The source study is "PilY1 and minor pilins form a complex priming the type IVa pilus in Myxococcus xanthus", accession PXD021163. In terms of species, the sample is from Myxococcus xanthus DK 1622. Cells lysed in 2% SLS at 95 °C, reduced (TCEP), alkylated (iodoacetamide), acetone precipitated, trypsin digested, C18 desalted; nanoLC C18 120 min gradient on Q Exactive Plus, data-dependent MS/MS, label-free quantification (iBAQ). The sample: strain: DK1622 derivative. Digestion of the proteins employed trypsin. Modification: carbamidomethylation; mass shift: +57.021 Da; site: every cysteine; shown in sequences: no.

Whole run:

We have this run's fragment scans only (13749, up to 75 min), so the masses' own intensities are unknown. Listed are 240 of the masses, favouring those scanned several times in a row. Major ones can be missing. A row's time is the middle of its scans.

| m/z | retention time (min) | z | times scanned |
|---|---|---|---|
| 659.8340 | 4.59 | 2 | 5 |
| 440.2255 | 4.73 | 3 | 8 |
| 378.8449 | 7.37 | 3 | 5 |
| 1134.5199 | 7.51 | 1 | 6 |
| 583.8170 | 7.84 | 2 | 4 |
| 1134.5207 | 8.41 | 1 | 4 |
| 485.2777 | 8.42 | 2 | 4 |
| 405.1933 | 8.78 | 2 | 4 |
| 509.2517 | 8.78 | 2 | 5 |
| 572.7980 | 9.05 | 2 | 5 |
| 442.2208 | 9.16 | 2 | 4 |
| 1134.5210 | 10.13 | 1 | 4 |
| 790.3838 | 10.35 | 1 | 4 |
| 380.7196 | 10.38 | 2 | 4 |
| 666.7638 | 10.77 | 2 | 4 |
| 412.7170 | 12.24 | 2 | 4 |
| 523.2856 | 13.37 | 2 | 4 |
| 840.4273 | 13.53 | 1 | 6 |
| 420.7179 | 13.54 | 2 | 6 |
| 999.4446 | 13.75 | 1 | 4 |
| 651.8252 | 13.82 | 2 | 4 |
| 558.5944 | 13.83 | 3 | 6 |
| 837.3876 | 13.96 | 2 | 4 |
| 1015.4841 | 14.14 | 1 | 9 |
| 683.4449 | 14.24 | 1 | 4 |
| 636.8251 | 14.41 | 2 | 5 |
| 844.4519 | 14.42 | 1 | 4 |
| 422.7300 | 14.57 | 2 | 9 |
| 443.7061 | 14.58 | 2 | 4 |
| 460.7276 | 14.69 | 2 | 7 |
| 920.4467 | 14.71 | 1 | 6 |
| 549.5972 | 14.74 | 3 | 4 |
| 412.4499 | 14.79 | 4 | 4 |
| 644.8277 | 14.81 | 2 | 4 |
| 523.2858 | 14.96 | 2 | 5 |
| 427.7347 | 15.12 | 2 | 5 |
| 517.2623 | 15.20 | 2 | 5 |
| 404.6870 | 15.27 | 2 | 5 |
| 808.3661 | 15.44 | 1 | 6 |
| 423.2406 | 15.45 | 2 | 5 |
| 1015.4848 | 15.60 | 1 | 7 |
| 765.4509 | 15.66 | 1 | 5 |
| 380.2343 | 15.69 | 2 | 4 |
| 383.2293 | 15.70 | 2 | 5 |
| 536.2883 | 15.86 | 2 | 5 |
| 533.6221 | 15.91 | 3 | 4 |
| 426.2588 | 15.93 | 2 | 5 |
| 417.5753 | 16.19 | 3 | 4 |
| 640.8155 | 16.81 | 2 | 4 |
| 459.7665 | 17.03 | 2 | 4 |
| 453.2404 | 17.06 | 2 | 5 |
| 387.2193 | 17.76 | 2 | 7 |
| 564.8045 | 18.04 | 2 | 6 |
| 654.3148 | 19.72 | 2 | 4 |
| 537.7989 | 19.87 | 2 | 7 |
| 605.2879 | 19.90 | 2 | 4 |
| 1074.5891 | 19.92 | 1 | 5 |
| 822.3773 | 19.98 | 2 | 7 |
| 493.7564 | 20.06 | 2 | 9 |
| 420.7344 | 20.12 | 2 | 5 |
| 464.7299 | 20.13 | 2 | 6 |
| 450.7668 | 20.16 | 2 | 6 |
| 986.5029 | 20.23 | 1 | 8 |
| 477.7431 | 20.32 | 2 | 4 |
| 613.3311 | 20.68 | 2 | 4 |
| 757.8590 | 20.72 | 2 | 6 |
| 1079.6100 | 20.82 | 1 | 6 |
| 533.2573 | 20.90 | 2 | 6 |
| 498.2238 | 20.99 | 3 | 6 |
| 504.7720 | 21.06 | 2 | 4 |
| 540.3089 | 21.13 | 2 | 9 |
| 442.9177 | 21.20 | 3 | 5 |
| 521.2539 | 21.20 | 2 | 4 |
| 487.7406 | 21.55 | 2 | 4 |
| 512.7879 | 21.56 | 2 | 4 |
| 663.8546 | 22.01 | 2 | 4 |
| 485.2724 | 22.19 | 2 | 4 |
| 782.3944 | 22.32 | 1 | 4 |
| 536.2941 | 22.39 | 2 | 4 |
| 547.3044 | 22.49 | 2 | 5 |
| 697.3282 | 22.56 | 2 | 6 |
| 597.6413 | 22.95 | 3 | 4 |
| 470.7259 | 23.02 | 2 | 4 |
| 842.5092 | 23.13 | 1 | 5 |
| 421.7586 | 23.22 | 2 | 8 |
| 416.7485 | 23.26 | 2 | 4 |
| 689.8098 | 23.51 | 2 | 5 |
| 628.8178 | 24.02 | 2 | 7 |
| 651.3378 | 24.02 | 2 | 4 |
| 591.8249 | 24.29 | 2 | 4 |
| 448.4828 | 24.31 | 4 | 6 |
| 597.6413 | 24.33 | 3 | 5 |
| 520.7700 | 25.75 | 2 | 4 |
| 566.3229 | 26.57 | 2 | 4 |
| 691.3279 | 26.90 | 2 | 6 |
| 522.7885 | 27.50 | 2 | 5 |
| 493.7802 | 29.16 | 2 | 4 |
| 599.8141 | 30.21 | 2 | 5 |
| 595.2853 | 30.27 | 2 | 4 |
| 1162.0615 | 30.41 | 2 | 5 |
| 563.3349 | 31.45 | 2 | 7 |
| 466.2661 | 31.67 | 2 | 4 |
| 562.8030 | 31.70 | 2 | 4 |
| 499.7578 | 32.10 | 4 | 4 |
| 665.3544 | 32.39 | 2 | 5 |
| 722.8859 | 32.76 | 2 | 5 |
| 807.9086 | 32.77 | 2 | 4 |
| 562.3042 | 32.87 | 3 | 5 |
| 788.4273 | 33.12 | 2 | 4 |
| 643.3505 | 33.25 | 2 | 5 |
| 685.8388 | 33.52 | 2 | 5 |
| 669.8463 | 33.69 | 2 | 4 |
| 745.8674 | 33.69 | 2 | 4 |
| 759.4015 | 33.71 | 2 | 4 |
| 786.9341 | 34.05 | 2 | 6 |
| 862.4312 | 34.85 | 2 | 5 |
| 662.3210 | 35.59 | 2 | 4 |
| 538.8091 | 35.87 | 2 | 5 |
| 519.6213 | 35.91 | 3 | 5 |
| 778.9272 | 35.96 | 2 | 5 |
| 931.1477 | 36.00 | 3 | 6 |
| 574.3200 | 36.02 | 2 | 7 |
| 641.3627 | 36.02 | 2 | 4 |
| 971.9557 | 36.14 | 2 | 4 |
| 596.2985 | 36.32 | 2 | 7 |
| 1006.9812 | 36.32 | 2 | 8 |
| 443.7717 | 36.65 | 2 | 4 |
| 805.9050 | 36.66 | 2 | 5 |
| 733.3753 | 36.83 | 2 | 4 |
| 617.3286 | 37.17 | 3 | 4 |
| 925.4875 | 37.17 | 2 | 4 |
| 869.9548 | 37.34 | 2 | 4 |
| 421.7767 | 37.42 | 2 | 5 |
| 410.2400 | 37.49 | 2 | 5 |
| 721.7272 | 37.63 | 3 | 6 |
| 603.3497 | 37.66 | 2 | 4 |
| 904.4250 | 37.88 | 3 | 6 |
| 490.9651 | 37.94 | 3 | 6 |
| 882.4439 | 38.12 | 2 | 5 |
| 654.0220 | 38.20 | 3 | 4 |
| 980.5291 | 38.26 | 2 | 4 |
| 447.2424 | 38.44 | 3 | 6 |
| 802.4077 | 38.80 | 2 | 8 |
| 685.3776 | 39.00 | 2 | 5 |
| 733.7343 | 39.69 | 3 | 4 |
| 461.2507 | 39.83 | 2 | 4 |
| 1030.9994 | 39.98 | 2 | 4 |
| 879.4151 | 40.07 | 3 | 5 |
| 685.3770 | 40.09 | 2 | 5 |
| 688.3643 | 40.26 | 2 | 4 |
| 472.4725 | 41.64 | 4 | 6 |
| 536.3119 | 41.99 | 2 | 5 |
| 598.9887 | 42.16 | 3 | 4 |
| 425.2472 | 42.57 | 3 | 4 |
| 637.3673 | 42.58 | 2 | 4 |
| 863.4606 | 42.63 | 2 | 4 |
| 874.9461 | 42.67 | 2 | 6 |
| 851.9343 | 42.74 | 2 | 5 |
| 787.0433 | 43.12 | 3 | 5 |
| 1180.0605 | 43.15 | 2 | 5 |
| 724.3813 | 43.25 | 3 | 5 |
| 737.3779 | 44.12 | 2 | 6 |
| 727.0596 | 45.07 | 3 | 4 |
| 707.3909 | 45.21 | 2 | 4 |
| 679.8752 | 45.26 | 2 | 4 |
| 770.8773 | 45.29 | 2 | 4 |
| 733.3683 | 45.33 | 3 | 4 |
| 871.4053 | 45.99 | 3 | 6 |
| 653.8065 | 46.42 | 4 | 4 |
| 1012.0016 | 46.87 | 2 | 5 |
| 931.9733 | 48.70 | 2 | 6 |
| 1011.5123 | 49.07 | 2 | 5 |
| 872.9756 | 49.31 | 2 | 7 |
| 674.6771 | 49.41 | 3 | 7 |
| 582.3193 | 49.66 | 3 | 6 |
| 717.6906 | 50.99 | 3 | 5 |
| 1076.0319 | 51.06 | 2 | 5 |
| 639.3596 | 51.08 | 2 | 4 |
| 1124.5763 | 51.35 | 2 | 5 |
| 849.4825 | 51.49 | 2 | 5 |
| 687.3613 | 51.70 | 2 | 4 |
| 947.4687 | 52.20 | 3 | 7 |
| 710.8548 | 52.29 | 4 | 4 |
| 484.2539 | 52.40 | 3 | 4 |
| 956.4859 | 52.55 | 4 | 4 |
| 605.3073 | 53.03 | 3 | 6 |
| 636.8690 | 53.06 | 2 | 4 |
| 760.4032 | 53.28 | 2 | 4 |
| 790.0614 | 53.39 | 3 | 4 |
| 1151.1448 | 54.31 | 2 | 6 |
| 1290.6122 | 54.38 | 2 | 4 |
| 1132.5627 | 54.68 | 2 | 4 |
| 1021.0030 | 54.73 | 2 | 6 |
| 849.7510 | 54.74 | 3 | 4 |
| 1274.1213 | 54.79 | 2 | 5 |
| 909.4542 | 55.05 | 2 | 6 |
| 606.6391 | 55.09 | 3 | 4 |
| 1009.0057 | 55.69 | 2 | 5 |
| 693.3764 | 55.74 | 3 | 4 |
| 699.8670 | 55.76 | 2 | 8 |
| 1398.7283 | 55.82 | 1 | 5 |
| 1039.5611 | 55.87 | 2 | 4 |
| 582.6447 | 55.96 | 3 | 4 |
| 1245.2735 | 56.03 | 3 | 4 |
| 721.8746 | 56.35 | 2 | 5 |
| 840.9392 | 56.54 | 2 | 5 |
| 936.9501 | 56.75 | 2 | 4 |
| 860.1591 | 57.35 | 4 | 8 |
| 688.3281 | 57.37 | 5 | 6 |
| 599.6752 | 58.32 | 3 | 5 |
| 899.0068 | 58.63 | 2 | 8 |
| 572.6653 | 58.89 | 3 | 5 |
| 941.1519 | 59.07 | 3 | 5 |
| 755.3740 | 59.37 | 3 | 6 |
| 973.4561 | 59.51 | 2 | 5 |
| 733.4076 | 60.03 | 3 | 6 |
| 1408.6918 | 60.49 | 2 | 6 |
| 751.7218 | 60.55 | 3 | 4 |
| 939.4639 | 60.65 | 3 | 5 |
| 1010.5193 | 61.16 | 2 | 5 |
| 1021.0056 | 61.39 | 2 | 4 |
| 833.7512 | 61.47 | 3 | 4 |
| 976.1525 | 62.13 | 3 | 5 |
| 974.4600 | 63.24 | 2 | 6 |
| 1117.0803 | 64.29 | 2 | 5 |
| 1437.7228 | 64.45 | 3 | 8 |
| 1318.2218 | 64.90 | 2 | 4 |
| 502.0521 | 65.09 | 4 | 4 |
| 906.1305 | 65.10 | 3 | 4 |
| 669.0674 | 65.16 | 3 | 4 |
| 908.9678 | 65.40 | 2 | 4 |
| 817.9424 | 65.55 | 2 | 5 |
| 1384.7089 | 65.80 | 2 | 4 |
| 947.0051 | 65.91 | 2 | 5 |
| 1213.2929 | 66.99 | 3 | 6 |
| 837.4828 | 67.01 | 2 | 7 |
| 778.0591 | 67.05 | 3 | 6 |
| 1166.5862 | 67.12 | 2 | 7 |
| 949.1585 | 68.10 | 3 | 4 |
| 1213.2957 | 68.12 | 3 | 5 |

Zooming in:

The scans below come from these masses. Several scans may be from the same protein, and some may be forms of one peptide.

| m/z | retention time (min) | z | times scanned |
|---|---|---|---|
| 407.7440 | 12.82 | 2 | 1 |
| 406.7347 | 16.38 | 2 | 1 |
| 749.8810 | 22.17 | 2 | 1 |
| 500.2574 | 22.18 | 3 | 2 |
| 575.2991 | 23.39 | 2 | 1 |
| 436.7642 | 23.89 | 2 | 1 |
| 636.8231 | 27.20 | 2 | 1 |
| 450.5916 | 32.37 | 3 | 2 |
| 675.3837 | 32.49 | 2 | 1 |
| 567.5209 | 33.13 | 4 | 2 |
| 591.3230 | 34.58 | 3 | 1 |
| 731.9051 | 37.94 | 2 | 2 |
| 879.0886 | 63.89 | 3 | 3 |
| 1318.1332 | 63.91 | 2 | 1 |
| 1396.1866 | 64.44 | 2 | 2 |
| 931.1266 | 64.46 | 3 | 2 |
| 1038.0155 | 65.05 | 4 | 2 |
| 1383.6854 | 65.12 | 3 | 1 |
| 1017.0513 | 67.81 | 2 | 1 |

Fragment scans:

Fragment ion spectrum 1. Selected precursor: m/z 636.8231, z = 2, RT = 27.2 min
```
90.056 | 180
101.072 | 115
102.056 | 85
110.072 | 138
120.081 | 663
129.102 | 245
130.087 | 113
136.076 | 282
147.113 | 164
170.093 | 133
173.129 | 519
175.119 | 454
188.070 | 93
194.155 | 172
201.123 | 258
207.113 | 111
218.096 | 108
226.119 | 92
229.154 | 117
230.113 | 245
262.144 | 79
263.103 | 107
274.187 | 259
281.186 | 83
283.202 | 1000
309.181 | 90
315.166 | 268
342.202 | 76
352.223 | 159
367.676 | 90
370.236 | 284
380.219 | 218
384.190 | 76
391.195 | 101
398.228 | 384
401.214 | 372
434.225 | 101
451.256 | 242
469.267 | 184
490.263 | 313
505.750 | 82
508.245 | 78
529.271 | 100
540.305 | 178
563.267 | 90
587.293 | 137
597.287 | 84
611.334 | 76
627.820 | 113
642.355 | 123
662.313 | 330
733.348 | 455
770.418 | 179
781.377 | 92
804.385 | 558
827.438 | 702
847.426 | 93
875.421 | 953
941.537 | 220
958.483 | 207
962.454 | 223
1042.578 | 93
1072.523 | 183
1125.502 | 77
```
ID: SLNMGGALQPER
Chance of being right: 99%
Source protein: ABC transporter ATP-binding protein (MXAN_5168, Q1D202)
Matched peaks: 101.07 is imm Q, 102.06 is imm E, 173.13 is a2, 175.12 is y1, 201.12 is b2, 315.17 is b3, 384.19 is y3-NH3, 401.21 is y3, 529.27 is y4, 627.82 is precursor-H2O++, 642.36 is y5, 770.42 is y7, 827.44 is y8, 958.48 is y9, 1072.52 is y10

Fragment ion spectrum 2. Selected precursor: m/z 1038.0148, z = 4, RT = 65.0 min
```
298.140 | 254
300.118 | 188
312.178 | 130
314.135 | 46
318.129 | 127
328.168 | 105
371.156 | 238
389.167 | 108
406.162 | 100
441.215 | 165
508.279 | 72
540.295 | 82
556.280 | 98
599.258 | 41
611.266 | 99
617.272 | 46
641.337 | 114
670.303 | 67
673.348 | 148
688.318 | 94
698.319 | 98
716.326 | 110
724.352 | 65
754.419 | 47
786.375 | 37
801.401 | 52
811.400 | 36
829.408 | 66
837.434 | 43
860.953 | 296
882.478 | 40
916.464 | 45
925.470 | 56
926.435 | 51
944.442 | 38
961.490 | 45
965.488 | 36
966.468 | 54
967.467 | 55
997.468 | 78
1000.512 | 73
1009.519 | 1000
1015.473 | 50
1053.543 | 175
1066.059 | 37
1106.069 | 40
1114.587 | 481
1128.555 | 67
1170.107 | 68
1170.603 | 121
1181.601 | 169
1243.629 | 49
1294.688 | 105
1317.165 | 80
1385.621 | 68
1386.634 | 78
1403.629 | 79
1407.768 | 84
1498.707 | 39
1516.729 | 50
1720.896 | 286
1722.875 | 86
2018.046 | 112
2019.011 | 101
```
ID: SETAPMVLDTEGTAIFEEPIPAEPTDLLQGNQLTVEHR
Chance of being right: 99%
Source protein: Lipoprotein (MXAN_6709, Q1CXP7)
Matched peaks: 298.14 is internal PAE, 300.12 is b3-H2O, 312.18 is y2, 314.14 is internal PTD, 318.13 is b3, 328.17 is internal PMV, 371.16 is b4-H2O, 389.17 is b4, 406.16 is internal FEE, 441.22 is y3, 508.28 is internal PIPAE, 540.30 is y4, 556.28 is internal PMVLD, 611.27 is internal PAEPTD, 641.34 is y5, 673.35 is y18+++, 698.32 is b7-H2O, 716.33 is b7, 754.42 is y6, 811.40 is b8-H2O, 829.41 is b8, 860.95 is y15++, 882.48 is y7, 916.46 is y16-H2O++, 925.47 is y16++, 926.44 is b9-H2O, 944.44 is b9, 1000.51 is y18-H2O++, 1009.52 is y18++, 1053.54 is y9, 1066.06 is y19++, 1106.07 is y20-NH3++, 1114.59 is y20++, 1170.11 is y21-H2O++, 1170.60 is y21-NH3++, 1181.60 is y10, 1243.63 is y22++, 1294.69 is y11, 1317.17 is y23++, 1385.62 is b14-H2O, 1386.63 is b14-H2O iso1, 1403.63 is b14, 1407.77 is y12, 1498.71 is b15-H2O, 1516.73 is b15, 1720.90 is y15, 2018.05 is y18

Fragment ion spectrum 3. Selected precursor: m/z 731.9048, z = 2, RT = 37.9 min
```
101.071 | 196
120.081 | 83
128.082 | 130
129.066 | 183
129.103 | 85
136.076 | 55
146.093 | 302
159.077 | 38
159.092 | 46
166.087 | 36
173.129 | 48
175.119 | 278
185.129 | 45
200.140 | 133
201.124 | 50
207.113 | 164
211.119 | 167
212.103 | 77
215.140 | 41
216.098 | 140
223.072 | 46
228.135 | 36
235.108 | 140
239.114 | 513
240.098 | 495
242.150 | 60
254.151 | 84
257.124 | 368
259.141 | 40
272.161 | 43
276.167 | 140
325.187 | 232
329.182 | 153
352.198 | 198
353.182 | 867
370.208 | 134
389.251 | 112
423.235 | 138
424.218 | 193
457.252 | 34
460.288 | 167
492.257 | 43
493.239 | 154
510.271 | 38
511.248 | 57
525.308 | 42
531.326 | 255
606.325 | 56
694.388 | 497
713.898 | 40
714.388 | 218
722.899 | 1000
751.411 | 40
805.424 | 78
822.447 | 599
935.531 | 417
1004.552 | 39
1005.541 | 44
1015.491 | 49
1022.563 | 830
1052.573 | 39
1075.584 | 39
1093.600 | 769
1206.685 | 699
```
ID: QQLASLQYAALTR
Chance of being right: 99%
Source protein: Lipoprotein (MXAN_6709, Q1CXP7)
Matched peaks: 101.07 is a1, 136.08 is imm Y, 159.08 is internal AS, 173.13 is internal SL-CO, 175.12 is y1, 185.13 is internal LA, 201.12 is internal SL, 207.11 is internal YA-CO, 215.14 is internal LT, 235.11 is internal YA, 239.11 is b2-H2O, 240.10 is b2-NH3, 242.15 is internal QL, 254.15 is internal LAS-H2O, 257.12 is b2, 259.14 is y2-NH3, 272.16 is internal LAS, 276.17 is y2, 329.18 is internal SLQ, 352.20 is b3-H2O, 353.18 is b3-NH3, 370.21 is b3, 389.25 is y3, 423.24 is b4-H2O, 424.22 is b4-NH3, 460.29 is y4, 510.27 is b5-H2O, 511.25 is b5-NH3, 531.33 is y5, 694.39 is y6, 722.90 is precursor-H2O++, 751.41 is b7-H2O, 805.42 is y7-NH3, 822.45 is y7, 935.53 is y8, 1004.55 is y9-H2O, 1005.54 is y9-NH3, 1022.56 is y9, 1075.58 is y10-H2O, 1093.60 is y10, 1206.69 is y11

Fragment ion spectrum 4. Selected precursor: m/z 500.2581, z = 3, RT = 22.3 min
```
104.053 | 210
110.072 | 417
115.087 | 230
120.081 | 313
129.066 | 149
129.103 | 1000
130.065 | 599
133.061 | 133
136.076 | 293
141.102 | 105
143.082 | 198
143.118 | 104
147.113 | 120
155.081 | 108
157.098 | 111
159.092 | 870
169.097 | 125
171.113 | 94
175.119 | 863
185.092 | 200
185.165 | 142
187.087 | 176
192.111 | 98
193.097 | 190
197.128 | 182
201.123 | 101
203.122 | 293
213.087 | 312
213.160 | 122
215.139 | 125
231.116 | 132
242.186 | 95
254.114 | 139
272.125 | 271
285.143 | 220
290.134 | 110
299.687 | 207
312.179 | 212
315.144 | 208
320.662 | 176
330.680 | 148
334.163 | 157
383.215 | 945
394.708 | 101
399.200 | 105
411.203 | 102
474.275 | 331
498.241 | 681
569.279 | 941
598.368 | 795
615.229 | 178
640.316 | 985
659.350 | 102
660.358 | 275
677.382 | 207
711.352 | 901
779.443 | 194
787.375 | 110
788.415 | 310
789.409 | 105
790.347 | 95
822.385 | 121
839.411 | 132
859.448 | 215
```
ID: KLTMWQAAADAHR
Chance of being right: 99%
Source protein: Lipoprotein (MXAN_6709, Q1CXP7)
Matched peaks: 104.05 is imm M, 110.07 is imm H, 115.09 is internal AA-CO, 143.08 is internal AA, 159.09 is imm W, 175.12 is y1, 192.11 is y3++, 197.13 is internal LT-H2O, 215.14 is internal LT, 242.19 is b2, 285.14 is y5++, 312.18 is y2, 315.14 is internal WQ, 320.66 is y6++, 330.68 is b5++, 383.22 is y3, 394.71 is b6++, 411.20 is y8-H2O++, 474.28 is b4, 498.24 is y4, 569.28 is y5, 640.32 is y6, 660.36 is b5, 711.35 is y7, 788.42 is b6, 822.39 is y8-NH3, 839.41 is y8, 859.45 is b7

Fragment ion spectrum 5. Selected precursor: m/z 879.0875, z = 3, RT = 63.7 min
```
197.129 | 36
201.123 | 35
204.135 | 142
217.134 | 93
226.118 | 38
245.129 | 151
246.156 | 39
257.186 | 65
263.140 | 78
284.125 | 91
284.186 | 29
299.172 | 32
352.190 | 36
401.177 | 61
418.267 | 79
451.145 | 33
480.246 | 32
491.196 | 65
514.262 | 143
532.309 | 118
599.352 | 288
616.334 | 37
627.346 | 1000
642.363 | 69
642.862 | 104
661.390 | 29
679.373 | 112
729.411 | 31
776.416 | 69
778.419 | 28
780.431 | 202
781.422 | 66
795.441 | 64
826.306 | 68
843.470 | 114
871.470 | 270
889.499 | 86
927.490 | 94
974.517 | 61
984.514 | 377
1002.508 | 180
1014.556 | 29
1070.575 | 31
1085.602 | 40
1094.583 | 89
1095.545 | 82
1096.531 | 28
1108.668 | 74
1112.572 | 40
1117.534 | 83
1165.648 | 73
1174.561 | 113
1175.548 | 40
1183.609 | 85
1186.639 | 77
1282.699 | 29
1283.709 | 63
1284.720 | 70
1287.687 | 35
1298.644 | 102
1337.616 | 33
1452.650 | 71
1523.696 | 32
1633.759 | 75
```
ID: RDELLPFMDGYDAQGFTFNTLGK
Chance of being right: 99%
Source protein: Lipoprotein (MXAN_6709, Q1CXP7)
Matched peaks: 201.12 is y4-NH3++, 204.14 is y2, 217.13 is internal PF-CO, 245.13 is internal PF, 401.18 is b3, 418.27 is y4, 451.15 is internal DGYD, 491.20 is internal PFMD, 514.26 is b4, 532.31 is y5, 599.35 is a5, 627.35 is b5, 679.37 is y6, 780.43 is y7, 843.47 is a7, 871.47 is b7, 927.49 is y8, 974.52 is a8, 984.51 is y9, 1002.51 is b8, 1095.55 is y10-NH3, 1112.57 is y10, 1117.53 is b9, 1174.56 is b10, 1183.61 is y11, 1298.64 is y12, 1337.62 is b11, 1452.65 is b12, 1523.70 is b13, 1633.76 is y15

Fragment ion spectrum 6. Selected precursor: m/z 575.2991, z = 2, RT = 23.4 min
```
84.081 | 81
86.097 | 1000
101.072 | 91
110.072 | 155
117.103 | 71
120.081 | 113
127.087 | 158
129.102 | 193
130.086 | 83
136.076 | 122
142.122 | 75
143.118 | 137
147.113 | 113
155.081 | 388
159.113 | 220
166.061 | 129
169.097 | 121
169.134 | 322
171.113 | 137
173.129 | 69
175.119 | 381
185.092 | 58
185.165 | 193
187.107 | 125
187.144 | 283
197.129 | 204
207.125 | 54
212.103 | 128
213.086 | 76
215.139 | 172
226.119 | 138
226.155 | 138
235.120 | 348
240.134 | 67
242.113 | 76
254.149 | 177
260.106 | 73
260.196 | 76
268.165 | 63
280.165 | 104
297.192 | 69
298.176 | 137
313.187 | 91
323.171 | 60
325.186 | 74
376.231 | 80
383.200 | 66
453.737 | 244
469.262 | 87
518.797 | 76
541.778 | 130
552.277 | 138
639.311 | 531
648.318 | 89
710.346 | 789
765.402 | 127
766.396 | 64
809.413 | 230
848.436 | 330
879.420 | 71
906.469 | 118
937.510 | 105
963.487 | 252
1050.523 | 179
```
ID: VSGPVASYVDR
Chance of being right: 99%
Source protein: Transporter (MXAN_6785, Q1CXH1)
Matched peaks: 136.08 is imm Y, 159.11 is a2, 169.10 is b2-H2O, 175.12 is y1, 187.11 is b2, 226.12 is b3-H2O, 242.11 is internal SGP, 254.15 is internal GPV, 268.17 is internal PVA, 323.17 is b4-H2O, 325.19 is internal GPVA, 453.74 is y8++, 552.28 is y4, 639.31 is y5, 710.35 is y6, 809.41 is y7, 906.47 is y8, 963.49 is y9, 1050.52 is y10

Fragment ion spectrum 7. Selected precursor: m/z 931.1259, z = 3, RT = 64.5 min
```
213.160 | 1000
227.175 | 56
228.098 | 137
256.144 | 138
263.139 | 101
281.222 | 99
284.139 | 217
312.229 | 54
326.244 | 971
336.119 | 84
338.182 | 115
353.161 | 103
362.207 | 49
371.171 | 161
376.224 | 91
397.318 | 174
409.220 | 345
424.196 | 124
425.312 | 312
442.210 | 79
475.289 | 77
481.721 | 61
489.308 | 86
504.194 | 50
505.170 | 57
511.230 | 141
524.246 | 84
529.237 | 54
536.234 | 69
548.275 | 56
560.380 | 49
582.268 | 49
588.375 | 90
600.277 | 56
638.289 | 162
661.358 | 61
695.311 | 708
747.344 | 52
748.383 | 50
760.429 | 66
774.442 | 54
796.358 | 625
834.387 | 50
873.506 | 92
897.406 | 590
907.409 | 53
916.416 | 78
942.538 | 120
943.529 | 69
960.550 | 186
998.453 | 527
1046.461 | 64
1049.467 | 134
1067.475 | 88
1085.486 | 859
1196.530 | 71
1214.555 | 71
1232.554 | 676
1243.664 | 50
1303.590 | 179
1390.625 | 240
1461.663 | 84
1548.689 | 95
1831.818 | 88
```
ID: VLLVYGDLSPWSASAFSTTTGNDAYR
Chance of being right: 99%
Source protein: Lipoprotein (MXAN_6709, Q1CXP7)
Matched peaks: 213.16 is b2, 227.18 is internal LL, 256.14 is internal PW-CO, 263.14 is internal VY, 284.14 is internal PW, 326.24 is b3, 336.12 is internal YGD, 338.18 is y2, 353.16 is internal SPW-H2O, 371.17 is internal SPW, 376.22 is internal LVY, 397.32 is a4, 409.22 is y3, 425.31 is b4, 442.21 is internal PWSA, 489.31 is internal LLVY, 524.25 is y4, 529.24 is internal PWSAS, 560.38 is a5, 588.38 is b5, 600.28 is internal PWSASA, 638.29 is y5, 695.31 is y6, 760.43 is b7, 796.36 is y7, 873.51 is b8, 897.41 is y8, 907.41 is y17-H2O++, 916.42 is y17++, 942.54 is b9-H2O, 998.45 is y9, 1067.48 is y10-H2O, 1085.49 is y10, 1214.56 is y11-H2O, 1232.55 is y11, 1243.66 is b11, 1303.59 is y12, 1390.63 is y13, 1461.66 is y14, 1548.69 is y15, 1831.82 is y17

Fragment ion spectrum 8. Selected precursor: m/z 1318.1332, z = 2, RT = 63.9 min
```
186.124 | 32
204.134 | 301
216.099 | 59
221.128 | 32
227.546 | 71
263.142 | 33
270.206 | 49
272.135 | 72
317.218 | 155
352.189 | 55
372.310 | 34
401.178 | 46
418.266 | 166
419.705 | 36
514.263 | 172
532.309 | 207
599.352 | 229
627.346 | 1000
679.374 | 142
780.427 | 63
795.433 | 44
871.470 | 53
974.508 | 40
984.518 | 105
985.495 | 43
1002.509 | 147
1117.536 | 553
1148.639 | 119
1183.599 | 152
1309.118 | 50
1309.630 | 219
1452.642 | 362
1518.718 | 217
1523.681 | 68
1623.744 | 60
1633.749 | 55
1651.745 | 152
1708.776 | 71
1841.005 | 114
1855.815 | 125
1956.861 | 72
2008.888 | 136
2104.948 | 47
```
The same neutral mass as scan 5, in a different charge state and at about the same time. Shared peaks include that scan's y2, y4, y5, y6, y7, y9, y11 and y15.
ID: RDELLPFMDGYDAQGFTFNTLGK
Chance of being right: 99%
Source protein: Lipoprotein (MXAN_6709, Q1CXP7)
Matched peaks: 186.12 is y2-H2O, 204.13 is y2, 216.10 is internal NT, 272.14 is b2, 317.22 is y3, 401.18 is b3, 418.27 is y4, 514.26 is b4, 532.31 is y5, 599.35 is a5, 627.35 is b5, 679.37 is y6, 780.43 is y7, 871.47 is b7, 974.51 is a8, 984.52 is y9, 1002.51 is b8, 1117.54 is b9, 1183.60 is y11, 1309.12 is precursor-H2O++, 1309.63 is precursor-NH3++, 1452.64 is b12, 1518.72 is y14, 1523.68 is b13, 1623.74 is a14, 1633.75 is y15, 1651.75 is b14, 1708.78 is b15, 1855.82 is b16, 1956.86 is b17, 2008.89 is y18, 2104.95 is y19-NH3

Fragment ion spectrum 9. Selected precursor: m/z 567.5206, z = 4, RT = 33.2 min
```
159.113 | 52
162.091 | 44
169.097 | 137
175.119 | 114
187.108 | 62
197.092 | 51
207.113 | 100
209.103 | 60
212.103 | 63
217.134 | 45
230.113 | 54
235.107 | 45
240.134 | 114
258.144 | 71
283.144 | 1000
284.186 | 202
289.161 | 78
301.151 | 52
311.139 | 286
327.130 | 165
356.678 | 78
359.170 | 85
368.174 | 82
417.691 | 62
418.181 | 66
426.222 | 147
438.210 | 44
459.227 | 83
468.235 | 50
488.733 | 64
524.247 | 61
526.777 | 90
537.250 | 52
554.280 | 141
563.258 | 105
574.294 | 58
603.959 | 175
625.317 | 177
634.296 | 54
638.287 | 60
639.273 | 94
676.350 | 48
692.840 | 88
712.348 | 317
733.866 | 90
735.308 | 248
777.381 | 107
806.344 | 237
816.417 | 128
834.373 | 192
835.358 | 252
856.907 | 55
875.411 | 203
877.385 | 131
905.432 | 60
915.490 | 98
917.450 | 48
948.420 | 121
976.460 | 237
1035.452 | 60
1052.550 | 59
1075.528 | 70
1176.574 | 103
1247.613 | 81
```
ID: FYFPNDVHATVTYSAQHNR
Chance of being right: 99%
Source protein: Lipoprotein (MXAN_6709, Q1CXP7)
Matched peaks: 175.12 is y1, 209.10 is internal HA, 212.10 is internal PN, 283.14 is a2, 289.16 is y2, 311.14 is b2, 327.13 is internal PND, 356.68 is y6++, 359.17 is internal FPN, 426.22 is y3, 438.21 is y7++, 488.73 is y8++, 537.25 is b4-H2O, 554.28 is y4, 563.26 is internal PNDVH, 603.96 is y16+++, 625.32 is y5, 634.30 is internal PNDVHA, 692.84 is y12++, 712.35 is y6, 733.87 is y13-NH3++, 856.91 is y15++, 875.41 is y7, 905.43 is y16++, 976.46 is y8, 1075.53 is y9, 1176.57 is y10, 1247.61 is y11

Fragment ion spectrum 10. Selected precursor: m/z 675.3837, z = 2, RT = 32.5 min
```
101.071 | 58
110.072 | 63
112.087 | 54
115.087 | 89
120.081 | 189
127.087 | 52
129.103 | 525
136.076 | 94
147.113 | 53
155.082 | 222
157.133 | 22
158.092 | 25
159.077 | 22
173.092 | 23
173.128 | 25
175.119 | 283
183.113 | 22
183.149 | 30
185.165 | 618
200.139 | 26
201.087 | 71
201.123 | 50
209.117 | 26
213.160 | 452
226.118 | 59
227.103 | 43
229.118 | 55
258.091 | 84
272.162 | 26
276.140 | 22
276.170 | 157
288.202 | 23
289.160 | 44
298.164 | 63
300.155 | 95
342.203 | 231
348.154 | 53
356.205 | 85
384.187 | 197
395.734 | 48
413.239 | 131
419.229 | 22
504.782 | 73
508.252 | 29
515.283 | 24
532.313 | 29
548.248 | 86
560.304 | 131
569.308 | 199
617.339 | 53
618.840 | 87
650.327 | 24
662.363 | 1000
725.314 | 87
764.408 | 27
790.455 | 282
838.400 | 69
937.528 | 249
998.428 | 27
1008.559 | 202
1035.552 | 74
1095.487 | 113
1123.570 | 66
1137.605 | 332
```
ID: LVEAFKPLYGGR
Chance of being right: 99%
Source protein: Lipoprotein (MXAN_6709, Q1CXP7)
Matched peaks: 112.09 is imm R-NH3, 120.08 is imm F, 136.08 is imm Y, 158.09 is y1-NH3, 173.09 is internal EA-CO, 175.12 is y1, 185.17 is a2, 201.09 is internal EA, 201.12 is internal VE-CO, 213.16 is b2, 229.12 is internal VE, 276.17 is internal FK, 289.16 is y3, 300.16 is internal VEA, 342.20 is b3, 348.15 is internal EAF, 395.73 is y7++, 413.24 is b4, 504.78 is y9++, 532.31 is a5, 560.30 is b5, 569.31 is y10++, 618.84 is y11++, 662.36 is y6, 790.46 is y7, 937.53 is y8, 1008.56 is y9, 1137.61 is y10

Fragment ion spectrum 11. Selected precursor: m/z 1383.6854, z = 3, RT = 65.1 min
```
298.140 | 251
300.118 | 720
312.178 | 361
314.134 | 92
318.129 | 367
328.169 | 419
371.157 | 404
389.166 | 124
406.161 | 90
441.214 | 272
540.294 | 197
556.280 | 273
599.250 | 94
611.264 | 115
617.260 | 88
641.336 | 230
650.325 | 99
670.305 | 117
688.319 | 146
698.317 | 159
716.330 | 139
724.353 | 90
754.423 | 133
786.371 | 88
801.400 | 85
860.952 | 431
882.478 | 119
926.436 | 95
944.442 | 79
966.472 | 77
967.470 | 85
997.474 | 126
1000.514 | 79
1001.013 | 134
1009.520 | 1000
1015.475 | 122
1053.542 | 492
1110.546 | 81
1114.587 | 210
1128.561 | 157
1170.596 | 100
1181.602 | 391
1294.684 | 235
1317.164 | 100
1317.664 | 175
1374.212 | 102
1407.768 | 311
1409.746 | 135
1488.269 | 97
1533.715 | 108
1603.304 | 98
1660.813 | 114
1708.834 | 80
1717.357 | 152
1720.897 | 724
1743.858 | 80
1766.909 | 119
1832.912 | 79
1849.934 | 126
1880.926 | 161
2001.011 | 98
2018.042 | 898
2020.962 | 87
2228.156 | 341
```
The same neutral mass as scan 2, at another charge and at about the same time. The peaks in common include that scan's y11, y12, y15, y15++, y18, y18++, y20++ and y23++.
ID: SETAPMVLDTEGTAIFEEPIPAEPTDLLQGNQLTVEHR
Chance of being right: 99%
Source protein: Lipoprotein (MXAN_6709, Q1CXP7)
Matched peaks: 298.14 is internal PAE, 300.12 is b3-H2O, 312.18 is y2, 314.13 is internal PTD, 318.13 is b3, 328.17 is internal PMV, 371.16 is b4-H2O, 389.17 is b4, 406.16 is internal FEE, 540.29 is y4, 556.28 is internal PMVLD, 599.25 is b6-H2O, 611.26 is internal PAEPTD, 617.26 is b6, 641.34 is y5, 698.32 is b7-H2O, 716.33 is b7, 754.42 is y6, 860.95 is y15++, 882.48 is y7, 926.44 is b9-H2O, 944.44 is b9, 1000.51 is y18-H2O++, 1001.01 is y18-NH3++, 1009.52 is y18++, 1053.54 is y9, 1114.59 is y20++, 1170.60 is y21-NH3++, 1181.60 is y10, 1294.68 is y11, 1317.16 is y23++, 1317.66 is y23++ iso1, 1407.77 is y12, 1488.27 is y27++, 1603.30 is y29++, 1660.81 is y30++, 1708.83 is y31-NH3++, 1717.36 is y31++, 1720.90 is y15, 1766.91 is y32++, 1832.91 is y16-NH3, 1849.93 is y16, 1880.93 is y34++, 2001.01 is y18-NH3, 2018.04 is y18, 2228.16 is y20

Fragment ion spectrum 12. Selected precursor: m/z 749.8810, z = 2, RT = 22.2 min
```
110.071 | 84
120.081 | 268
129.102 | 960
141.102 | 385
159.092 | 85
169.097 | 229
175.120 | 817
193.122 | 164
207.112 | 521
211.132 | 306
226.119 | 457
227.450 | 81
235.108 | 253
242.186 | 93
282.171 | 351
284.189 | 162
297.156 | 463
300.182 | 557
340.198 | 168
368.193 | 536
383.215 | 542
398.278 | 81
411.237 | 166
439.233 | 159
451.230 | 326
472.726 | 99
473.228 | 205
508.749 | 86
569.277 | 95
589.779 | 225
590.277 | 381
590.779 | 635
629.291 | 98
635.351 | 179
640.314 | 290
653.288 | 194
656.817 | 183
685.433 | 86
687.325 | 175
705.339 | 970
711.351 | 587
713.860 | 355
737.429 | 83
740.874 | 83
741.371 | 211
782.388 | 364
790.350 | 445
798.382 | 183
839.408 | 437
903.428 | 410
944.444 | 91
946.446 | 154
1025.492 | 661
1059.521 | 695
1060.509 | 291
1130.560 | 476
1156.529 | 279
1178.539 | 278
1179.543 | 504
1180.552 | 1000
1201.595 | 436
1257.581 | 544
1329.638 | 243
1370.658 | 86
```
Same neutral mass as scan 4, at another charge and at about the same time. Shared peaks include that scan's b2, y1, y3, y5, y6, y7 and y8.
ID: KLTMWQAAADAHR
Chance of being right: 99%
Source protein: Lipoprotein (MXAN_6709, Q1CXP7)
Matched peaks: 110.07 is imm H, 159.09 is imm W, 175.12 is y1, 242.19 is b2, 383.22 is y3, 569.28 is y5, 629.29 is y11++, 640.31 is y6, 711.35 is y7, 740.87 is precursor-H2O++, 741.37 is precursor-NH3++, 839.41 is y8, 1025.49 is y9, 1156.53 is y10, 1257.58 is y11, 1370.66 is y12

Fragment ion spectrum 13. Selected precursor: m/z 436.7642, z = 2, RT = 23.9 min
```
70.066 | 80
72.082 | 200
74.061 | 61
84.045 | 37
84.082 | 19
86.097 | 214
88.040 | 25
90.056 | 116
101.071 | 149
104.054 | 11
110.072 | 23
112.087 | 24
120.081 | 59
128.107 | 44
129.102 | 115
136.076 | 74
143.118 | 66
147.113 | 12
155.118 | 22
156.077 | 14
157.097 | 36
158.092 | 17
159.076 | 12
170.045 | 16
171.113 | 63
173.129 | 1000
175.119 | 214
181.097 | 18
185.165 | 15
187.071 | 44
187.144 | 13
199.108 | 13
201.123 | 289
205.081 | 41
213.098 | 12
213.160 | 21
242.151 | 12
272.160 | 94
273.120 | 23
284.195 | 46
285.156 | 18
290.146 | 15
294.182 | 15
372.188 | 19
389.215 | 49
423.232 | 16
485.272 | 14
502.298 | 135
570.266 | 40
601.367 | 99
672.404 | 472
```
ID: TVAVLVDR
Chance of being right: 99%
Source protein: CheW4A (cheW4A, Q8KQ65)
Matched peaks: 72.08 is imm V, 74.06 is a1, 86.10 is imm L/I, 88.04 is imm D, 112.09 is imm R-NH3, 143.12 is internal VA-CO, 158.09 is y1-NH3, 171.11 is internal VA, 173.13 is a2, 175.12 is y1, 185.17 is internal VL-CO, 201.12 is b2, 213.16 is internal VL, 272.16 is b3, 273.12 is y2-NH3, 284.20 is internal AVL, 290.15 is y2, 372.19 is y3-NH3, 389.22 is y3, 485.27 is y4-NH3, 502.30 is y4, 601.37 is y5, 672.40 is y6

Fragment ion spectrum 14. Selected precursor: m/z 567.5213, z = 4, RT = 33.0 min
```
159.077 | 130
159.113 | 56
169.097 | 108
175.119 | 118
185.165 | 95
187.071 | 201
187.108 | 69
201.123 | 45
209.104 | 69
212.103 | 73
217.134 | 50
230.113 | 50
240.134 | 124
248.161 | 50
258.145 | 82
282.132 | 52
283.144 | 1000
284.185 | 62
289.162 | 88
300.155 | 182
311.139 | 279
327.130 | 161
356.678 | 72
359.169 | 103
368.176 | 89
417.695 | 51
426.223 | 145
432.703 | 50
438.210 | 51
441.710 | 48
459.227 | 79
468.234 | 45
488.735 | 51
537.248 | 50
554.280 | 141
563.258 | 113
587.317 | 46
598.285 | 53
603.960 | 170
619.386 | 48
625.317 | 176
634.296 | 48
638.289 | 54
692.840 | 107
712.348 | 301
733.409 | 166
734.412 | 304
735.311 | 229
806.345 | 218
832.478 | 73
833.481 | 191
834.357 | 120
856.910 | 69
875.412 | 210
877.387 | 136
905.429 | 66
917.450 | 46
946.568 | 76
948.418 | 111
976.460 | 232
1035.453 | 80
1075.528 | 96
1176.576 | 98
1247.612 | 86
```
Same precursor as scan 9 and at about the same time. Recurring here: that scan's y8++, y9, y10, y11, y12++, y15++, y16++ and y16+++.
ID: FYFPNDVHATVTYSAQHNR
Chance of being right: 99%
Source protein: Lipoprotein (MXAN_6709, Q1CXP7)
Matched peaks: 159.08 is internal SA, 175.12 is y1, 201.12 is internal TV, 209.10 is internal HA, 212.10 is internal PN, 283.14 is a2, 289.16 is y2, 311.14 is b2, 327.13 is internal PND, 356.68 is y6++, 359.17 is internal FPN, 426.22 is y3, 438.21 is y7++, 488.74 is y8++, 537.25 is b4-H2O, 554.28 is y4, 603.96 is y16+++, 625.32 is y5, 634.30 is internal PNDVHA, 692.84 is y12++, 712.35 is y6, 856.91 is y15++, 875.41 is y7, 905.43 is y16++, 976.46 is y8, 1075.53 is y9, 1176.58 is y10, 1247.61 is y11
Apparently also in the isolation window: VSAAAGDCEVR (2+), giving 187.11 is b2, 258.15 is b3, 563.26 is y4, 735.31 is y6, 806.35 is y7, 877.39 is y8, 948.42 is y9, 1035.45 is y10

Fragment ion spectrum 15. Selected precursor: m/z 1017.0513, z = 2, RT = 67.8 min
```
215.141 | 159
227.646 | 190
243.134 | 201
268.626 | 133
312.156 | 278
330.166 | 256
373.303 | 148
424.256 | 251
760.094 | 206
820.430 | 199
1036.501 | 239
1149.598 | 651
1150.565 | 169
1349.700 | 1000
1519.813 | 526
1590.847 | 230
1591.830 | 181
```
ID: LESIAGLTVLTDVEVNGFR
Chance of being right: 90%
Source protein: Lipoprotein (MXAN_6709, Q1CXP7)
Matched peaks: 215.14 is a2, 243.13 is b2, 312.16 is b3-H2O, 330.17 is b3, 820.43 is y7, 1036.50 is y9, 1149.60 is y10, 1349.70 is y12, 1519.81 is y14, 1590.85 is y15

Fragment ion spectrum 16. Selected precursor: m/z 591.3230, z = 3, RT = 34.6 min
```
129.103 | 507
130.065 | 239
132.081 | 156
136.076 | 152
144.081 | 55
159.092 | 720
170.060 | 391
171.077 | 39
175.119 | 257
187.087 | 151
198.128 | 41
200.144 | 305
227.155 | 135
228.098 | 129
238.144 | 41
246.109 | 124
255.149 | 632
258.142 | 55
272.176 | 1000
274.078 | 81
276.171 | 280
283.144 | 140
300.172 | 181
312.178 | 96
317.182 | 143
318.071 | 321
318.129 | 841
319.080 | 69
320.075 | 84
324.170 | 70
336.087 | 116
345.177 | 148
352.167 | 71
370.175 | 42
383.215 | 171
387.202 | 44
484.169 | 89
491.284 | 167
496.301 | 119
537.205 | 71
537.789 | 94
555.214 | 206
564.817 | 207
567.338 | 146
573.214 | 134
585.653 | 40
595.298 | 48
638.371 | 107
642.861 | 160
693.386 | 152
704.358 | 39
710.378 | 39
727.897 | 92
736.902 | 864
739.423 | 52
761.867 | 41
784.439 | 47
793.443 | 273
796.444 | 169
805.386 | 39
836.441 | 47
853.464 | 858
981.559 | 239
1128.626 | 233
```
ID: WLSTGVFKGGTAALAHR
Chance of being right: 99%
Source protein: Lipoprotein (MXAN_6709, Q1CXP7)
Matched peaks: 159.09 is imm W, 175.12 is y1, 228.10 is internal STG-H2O, 246.11 is internal STG, 258.14 is internal TGV, 272.18 is a2, 276.17 is internal FK, 300.17 is b2, 312.18 is y2, 345.18 is internal STGV, 383.22 is y3, 387.20 is b3, 491.28 is y10++, 496.30 is y4, 564.82 is y11++, 567.34 is y5, 585.65 is precursor-NH3+++, 638.37 is y6, 642.86 is y13++, 693.39 is y14++, 727.90 is y15-H2O++, 736.90 is y15++, 739.42 is y7, 784.44 is y16-H2O++, 793.44 is y16++, 796.44 is y8, 836.44 is y9-NH3, 853.46 is y9, 981.56 is y10, 1128.63 is y11

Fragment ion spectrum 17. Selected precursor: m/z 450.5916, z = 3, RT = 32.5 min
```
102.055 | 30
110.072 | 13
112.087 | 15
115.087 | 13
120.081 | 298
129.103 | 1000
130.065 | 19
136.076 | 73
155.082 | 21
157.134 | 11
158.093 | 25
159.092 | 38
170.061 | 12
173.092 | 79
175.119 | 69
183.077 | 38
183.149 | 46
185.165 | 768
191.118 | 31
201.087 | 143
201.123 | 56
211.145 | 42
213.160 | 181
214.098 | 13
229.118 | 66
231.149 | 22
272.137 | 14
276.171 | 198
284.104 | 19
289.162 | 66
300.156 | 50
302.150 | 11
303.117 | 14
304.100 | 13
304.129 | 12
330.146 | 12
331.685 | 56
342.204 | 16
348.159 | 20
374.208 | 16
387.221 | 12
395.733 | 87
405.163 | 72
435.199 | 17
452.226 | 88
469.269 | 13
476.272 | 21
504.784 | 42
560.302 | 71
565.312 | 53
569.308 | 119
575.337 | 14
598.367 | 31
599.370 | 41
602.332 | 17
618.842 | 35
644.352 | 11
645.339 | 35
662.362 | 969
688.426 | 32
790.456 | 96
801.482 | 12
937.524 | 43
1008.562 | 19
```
The same neutral mass as scan 10, at another charge and at about the same time. The peaks in common include scan 10's y6, y7, y7++, y8, y9, y9++, y10++ and y11++.
ID: LVEAFKPLYGGR
Chance of being right: 99%
Source protein: Lipoprotein (MXAN_6709, Q1CXP7)
Matched peaks: 102.06 is imm E, 112.09 is imm R-NH3, 120.08 is imm F, 136.08 is imm Y, 158.09 is y1-NH3, 173.09 is internal EA-CO, 175.12 is y1, 183.08 is internal EA-H2O, 183.15 is internal PL-CO, 185.17 is a2, 201.09 is internal EA, 201.12 is internal VE-CO, 211.15 is internal PL, 213.16 is b2, 229.12 is internal VE, 272.14 is y3-NH3, 276.17 is internal FK, 289.16 is y3, 300.16 is internal VEA, 330.15 is internal EAF-H2O, 331.69 is y6++, 342.20 is b3, 348.16 is internal EAF, 374.21 is internal PLY, 387.22 is y7-NH3++, 395.73 is y7++, 435.20 is y4-NH3, 452.23 is y4, 469.27 is y8++, 504.78 is y9++, 560.30 is b5, 565.31 is y5, 569.31 is y10++, 618.84 is y11++, 645.34 is y6-NH3, 662.36 is y6, 790.46 is y7, 937.52 is y8, 1008.56 is y9

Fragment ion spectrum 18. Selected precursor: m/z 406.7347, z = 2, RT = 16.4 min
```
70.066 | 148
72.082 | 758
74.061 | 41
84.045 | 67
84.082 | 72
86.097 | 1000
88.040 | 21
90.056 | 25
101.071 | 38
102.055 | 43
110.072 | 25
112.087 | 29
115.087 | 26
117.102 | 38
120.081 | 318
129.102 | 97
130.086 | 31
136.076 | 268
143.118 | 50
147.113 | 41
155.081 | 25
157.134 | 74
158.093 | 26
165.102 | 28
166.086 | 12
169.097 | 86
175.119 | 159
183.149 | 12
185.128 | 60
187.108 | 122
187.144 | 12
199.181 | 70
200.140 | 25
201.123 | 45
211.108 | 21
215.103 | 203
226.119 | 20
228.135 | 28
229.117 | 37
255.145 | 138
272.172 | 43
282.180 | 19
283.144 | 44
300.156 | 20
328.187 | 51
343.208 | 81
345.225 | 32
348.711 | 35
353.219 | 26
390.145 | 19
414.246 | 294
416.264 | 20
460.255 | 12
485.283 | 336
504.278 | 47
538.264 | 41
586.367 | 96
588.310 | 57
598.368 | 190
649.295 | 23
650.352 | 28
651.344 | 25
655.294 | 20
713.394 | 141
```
ID: VDLAAAPR
Chance of being right: 99%
Source protein: Transporter (MXAN_6785, Q1CXH1)
Matched peaks: 70.07 is imm P, 72.08 is imm V, 86.10 is imm L/I, 88.04 is imm D, 112.09 is imm R-NH3, 157.13 is internal LA-CO, 158.09 is y1-NH3, 169.10 is internal AP, 175.12 is y1, 185.13 is internal LA, 187.11 is a2, 201.12 is internal DL-CO, 215.10 is b2, 229.12 is internal DL, 255.15 is y2-NH3, 272.17 is y2, 300.16 is internal DLA, 328.19 is b3, 343.21 is y3, 414.25 is y4, 485.28 is y5, 598.37 is y6, 713.39 is y7

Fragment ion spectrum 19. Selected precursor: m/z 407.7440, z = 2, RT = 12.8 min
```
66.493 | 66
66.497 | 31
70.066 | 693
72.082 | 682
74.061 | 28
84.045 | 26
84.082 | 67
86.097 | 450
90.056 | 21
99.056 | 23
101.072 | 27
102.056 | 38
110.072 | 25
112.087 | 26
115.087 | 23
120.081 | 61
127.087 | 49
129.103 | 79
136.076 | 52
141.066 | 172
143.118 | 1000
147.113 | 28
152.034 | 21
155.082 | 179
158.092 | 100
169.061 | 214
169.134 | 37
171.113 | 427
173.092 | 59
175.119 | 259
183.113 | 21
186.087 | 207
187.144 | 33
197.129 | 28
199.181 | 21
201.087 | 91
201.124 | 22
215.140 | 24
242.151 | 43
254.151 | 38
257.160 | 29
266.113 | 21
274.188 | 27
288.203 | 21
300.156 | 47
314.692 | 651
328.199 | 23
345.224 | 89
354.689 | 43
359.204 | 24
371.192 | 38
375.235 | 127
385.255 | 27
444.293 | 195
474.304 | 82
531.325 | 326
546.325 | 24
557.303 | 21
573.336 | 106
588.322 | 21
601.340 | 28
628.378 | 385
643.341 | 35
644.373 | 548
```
ID: AVAEVAVR
Chance of being right: 99%
Source protein: Oligopeptide transporter, OPT family (MXAN_0932, Q1DDT0)
Matched peaks: 72.08 is imm V, 84.05 is imm E-H2O, 102.06 is imm E, 112.09 is imm R-NH3, 143.12 is a2, 158.09 is y1-NH3, 171.11 is b2, 173.09 is internal AE-CO, 175.12 is y1, 201.09 is internal AE, 242.15 is b3, 257.16 is y2-NH3, 274.19 is y2, 300.16 is internal VAE, 328.20 is y3-NH3, 345.22 is y3, 371.19 is b4, 444.29 is y4, 573.34 is y5, 644.37 is y6

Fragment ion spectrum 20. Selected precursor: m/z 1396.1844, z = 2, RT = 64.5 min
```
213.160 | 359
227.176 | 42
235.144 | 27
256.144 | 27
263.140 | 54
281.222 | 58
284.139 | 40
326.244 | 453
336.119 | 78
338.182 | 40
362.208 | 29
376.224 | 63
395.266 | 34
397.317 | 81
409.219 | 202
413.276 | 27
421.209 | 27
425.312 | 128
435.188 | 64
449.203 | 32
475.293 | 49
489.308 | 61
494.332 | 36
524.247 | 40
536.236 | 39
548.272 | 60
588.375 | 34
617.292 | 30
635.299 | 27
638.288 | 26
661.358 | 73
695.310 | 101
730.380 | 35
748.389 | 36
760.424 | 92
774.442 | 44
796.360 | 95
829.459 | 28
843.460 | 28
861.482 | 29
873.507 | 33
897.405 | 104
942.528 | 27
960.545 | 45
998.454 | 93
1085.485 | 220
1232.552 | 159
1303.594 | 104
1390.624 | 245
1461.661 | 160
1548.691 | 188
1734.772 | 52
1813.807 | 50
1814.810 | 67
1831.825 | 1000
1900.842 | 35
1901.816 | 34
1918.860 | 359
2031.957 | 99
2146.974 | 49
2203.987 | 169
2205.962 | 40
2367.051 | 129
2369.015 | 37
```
Same neutral mass as scan 7, at another charge and at about the same time. Shared peaks include scan 7's y9, y10, y11, y12, y13, y14, y15 and y17.
ID: VLLVYGDLSPWSASAFSTTTGNDAYR
Chance of being right: 99%
Source protein: Lipoprotein (MXAN_6709, Q1CXP7)
Matched peaks: 213.16 is b2, 227.18 is internal LL, 235.14 is internal VY-CO, 256.14 is internal PW-CO, 263.14 is internal VY, 284.14 is internal PW, 326.24 is b3, 336.12 is internal YGD, 338.18 is y2, 376.22 is internal LVY, 397.32 is a4, 409.22 is y3, 425.31 is b4, 435.19 is internal VYGD, 449.20 is internal YGDL, 489.31 is internal LLVY, 524.25 is y4, 588.38 is b5, 638.29 is y5, 695.31 is y6, 760.42 is b7, 796.36 is y7, 873.51 is b8, 897.41 is y8, 942.53 is b9-H2O, 960.55 is b9, 998.45 is y9, 1085.49 is y10, 1232.55 is y11, 1303.59 is y12, 1390.62 is y13, 1461.66 is y14, 1548.69 is y15, 1734.77 is y16, 1813.81 is y17-H2O, 1814.81 is y17-NH3, 1831.83 is y17, 1900.84 is y18-H2O, 1901.82 is y18-NH3, 1918.86 is y18, 2031.96 is y19, 2146.97 is y20, 2203.99 is y21, 2367.05 is y22

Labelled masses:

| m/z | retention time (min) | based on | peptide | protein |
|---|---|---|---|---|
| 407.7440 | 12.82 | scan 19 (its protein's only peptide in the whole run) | AVAEVAVR | Oligopeptide transporter, OPT family (Q1DDT0) (rests on one peptide) |
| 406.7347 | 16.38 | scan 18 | VDLAAAPR | Transporter (Q1CXH1) |
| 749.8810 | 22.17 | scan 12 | KLTMWQAAADAHR | Lipoprotein (Q1CXP7) |
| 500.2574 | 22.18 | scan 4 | KLTMWQAAADAHR | Lipoprotein (Q1CXP7) |
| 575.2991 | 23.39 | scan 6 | VSGPVASYVDR | Transporter (Q1CXH1) |
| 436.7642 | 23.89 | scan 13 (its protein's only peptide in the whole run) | TVAVLVDR | cheW4A (rests on one peptide) |
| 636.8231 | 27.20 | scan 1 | SLNMGGALQPER | ABC transporter ATP-binding protein (Q1D202) |
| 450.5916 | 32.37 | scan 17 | LVEAFKPLYGGR | Lipoprotein (Q1CXP7) |
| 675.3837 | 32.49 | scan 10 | LVEAFKPLYGGR | Lipoprotein (Q1CXP7) |
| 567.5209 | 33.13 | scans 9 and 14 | FYFPNDVHATVTYSAQHNR | Lipoprotein (Q1CXP7) |
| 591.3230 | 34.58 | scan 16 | WLSTGVFKGGTAALAHR | Lipoprotein (Q1CXP7) |
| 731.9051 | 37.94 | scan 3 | QQLASLQYAALTR | Lipoprotein (Q1CXP7) |
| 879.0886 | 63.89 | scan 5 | RDELLPFMDGYDAQGFTFNTLGK | Lipoprotein (Q1CXP7) |
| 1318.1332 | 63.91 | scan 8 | RDELLPFMDGYDAQGFTFNTLGK | Lipoprotein (Q1CXP7) |
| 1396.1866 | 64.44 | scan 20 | VLLVYGDLSPWSASAFSTTTGNDAYR | Lipoprotein (Q1CXP7) |
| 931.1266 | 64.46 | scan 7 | VLLVYGDLSPWSASAFSTTTGNDAYR | Lipoprotein (Q1CXP7) |
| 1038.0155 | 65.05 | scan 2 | SETAPMVLDTEGTAIFEEPIPAEPTDLLQGNQLTVEHR | Lipoprotein (Q1CXP7) |
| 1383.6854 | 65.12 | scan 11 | SETAPMVLDTEGTAIFEEPIPAEPTDLLQGNQLTVEHR | Lipoprotein (Q1CXP7) |
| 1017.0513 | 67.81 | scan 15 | LESIAGLTVLTDVEVNGFR | Lipoprotein (Q1CXP7) |

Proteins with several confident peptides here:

- Scans 2, 3, 4, 5, 7, 8, 9, 10, 11, 12, 14, 15, 16, 17 and 20: 9 peptides of Lipoprotein (MXAN_6709, Q1CXP7). These scans cover residues 59-77, 107-144, 158-218, 240-275 and 399-424 of its 485 residues.
- Scans 6 and 18: 2 peptides of Transporter (MXAN_6785, Q1CXH1). These scans cover residues 378-388 and 507-514 of its 699 residues.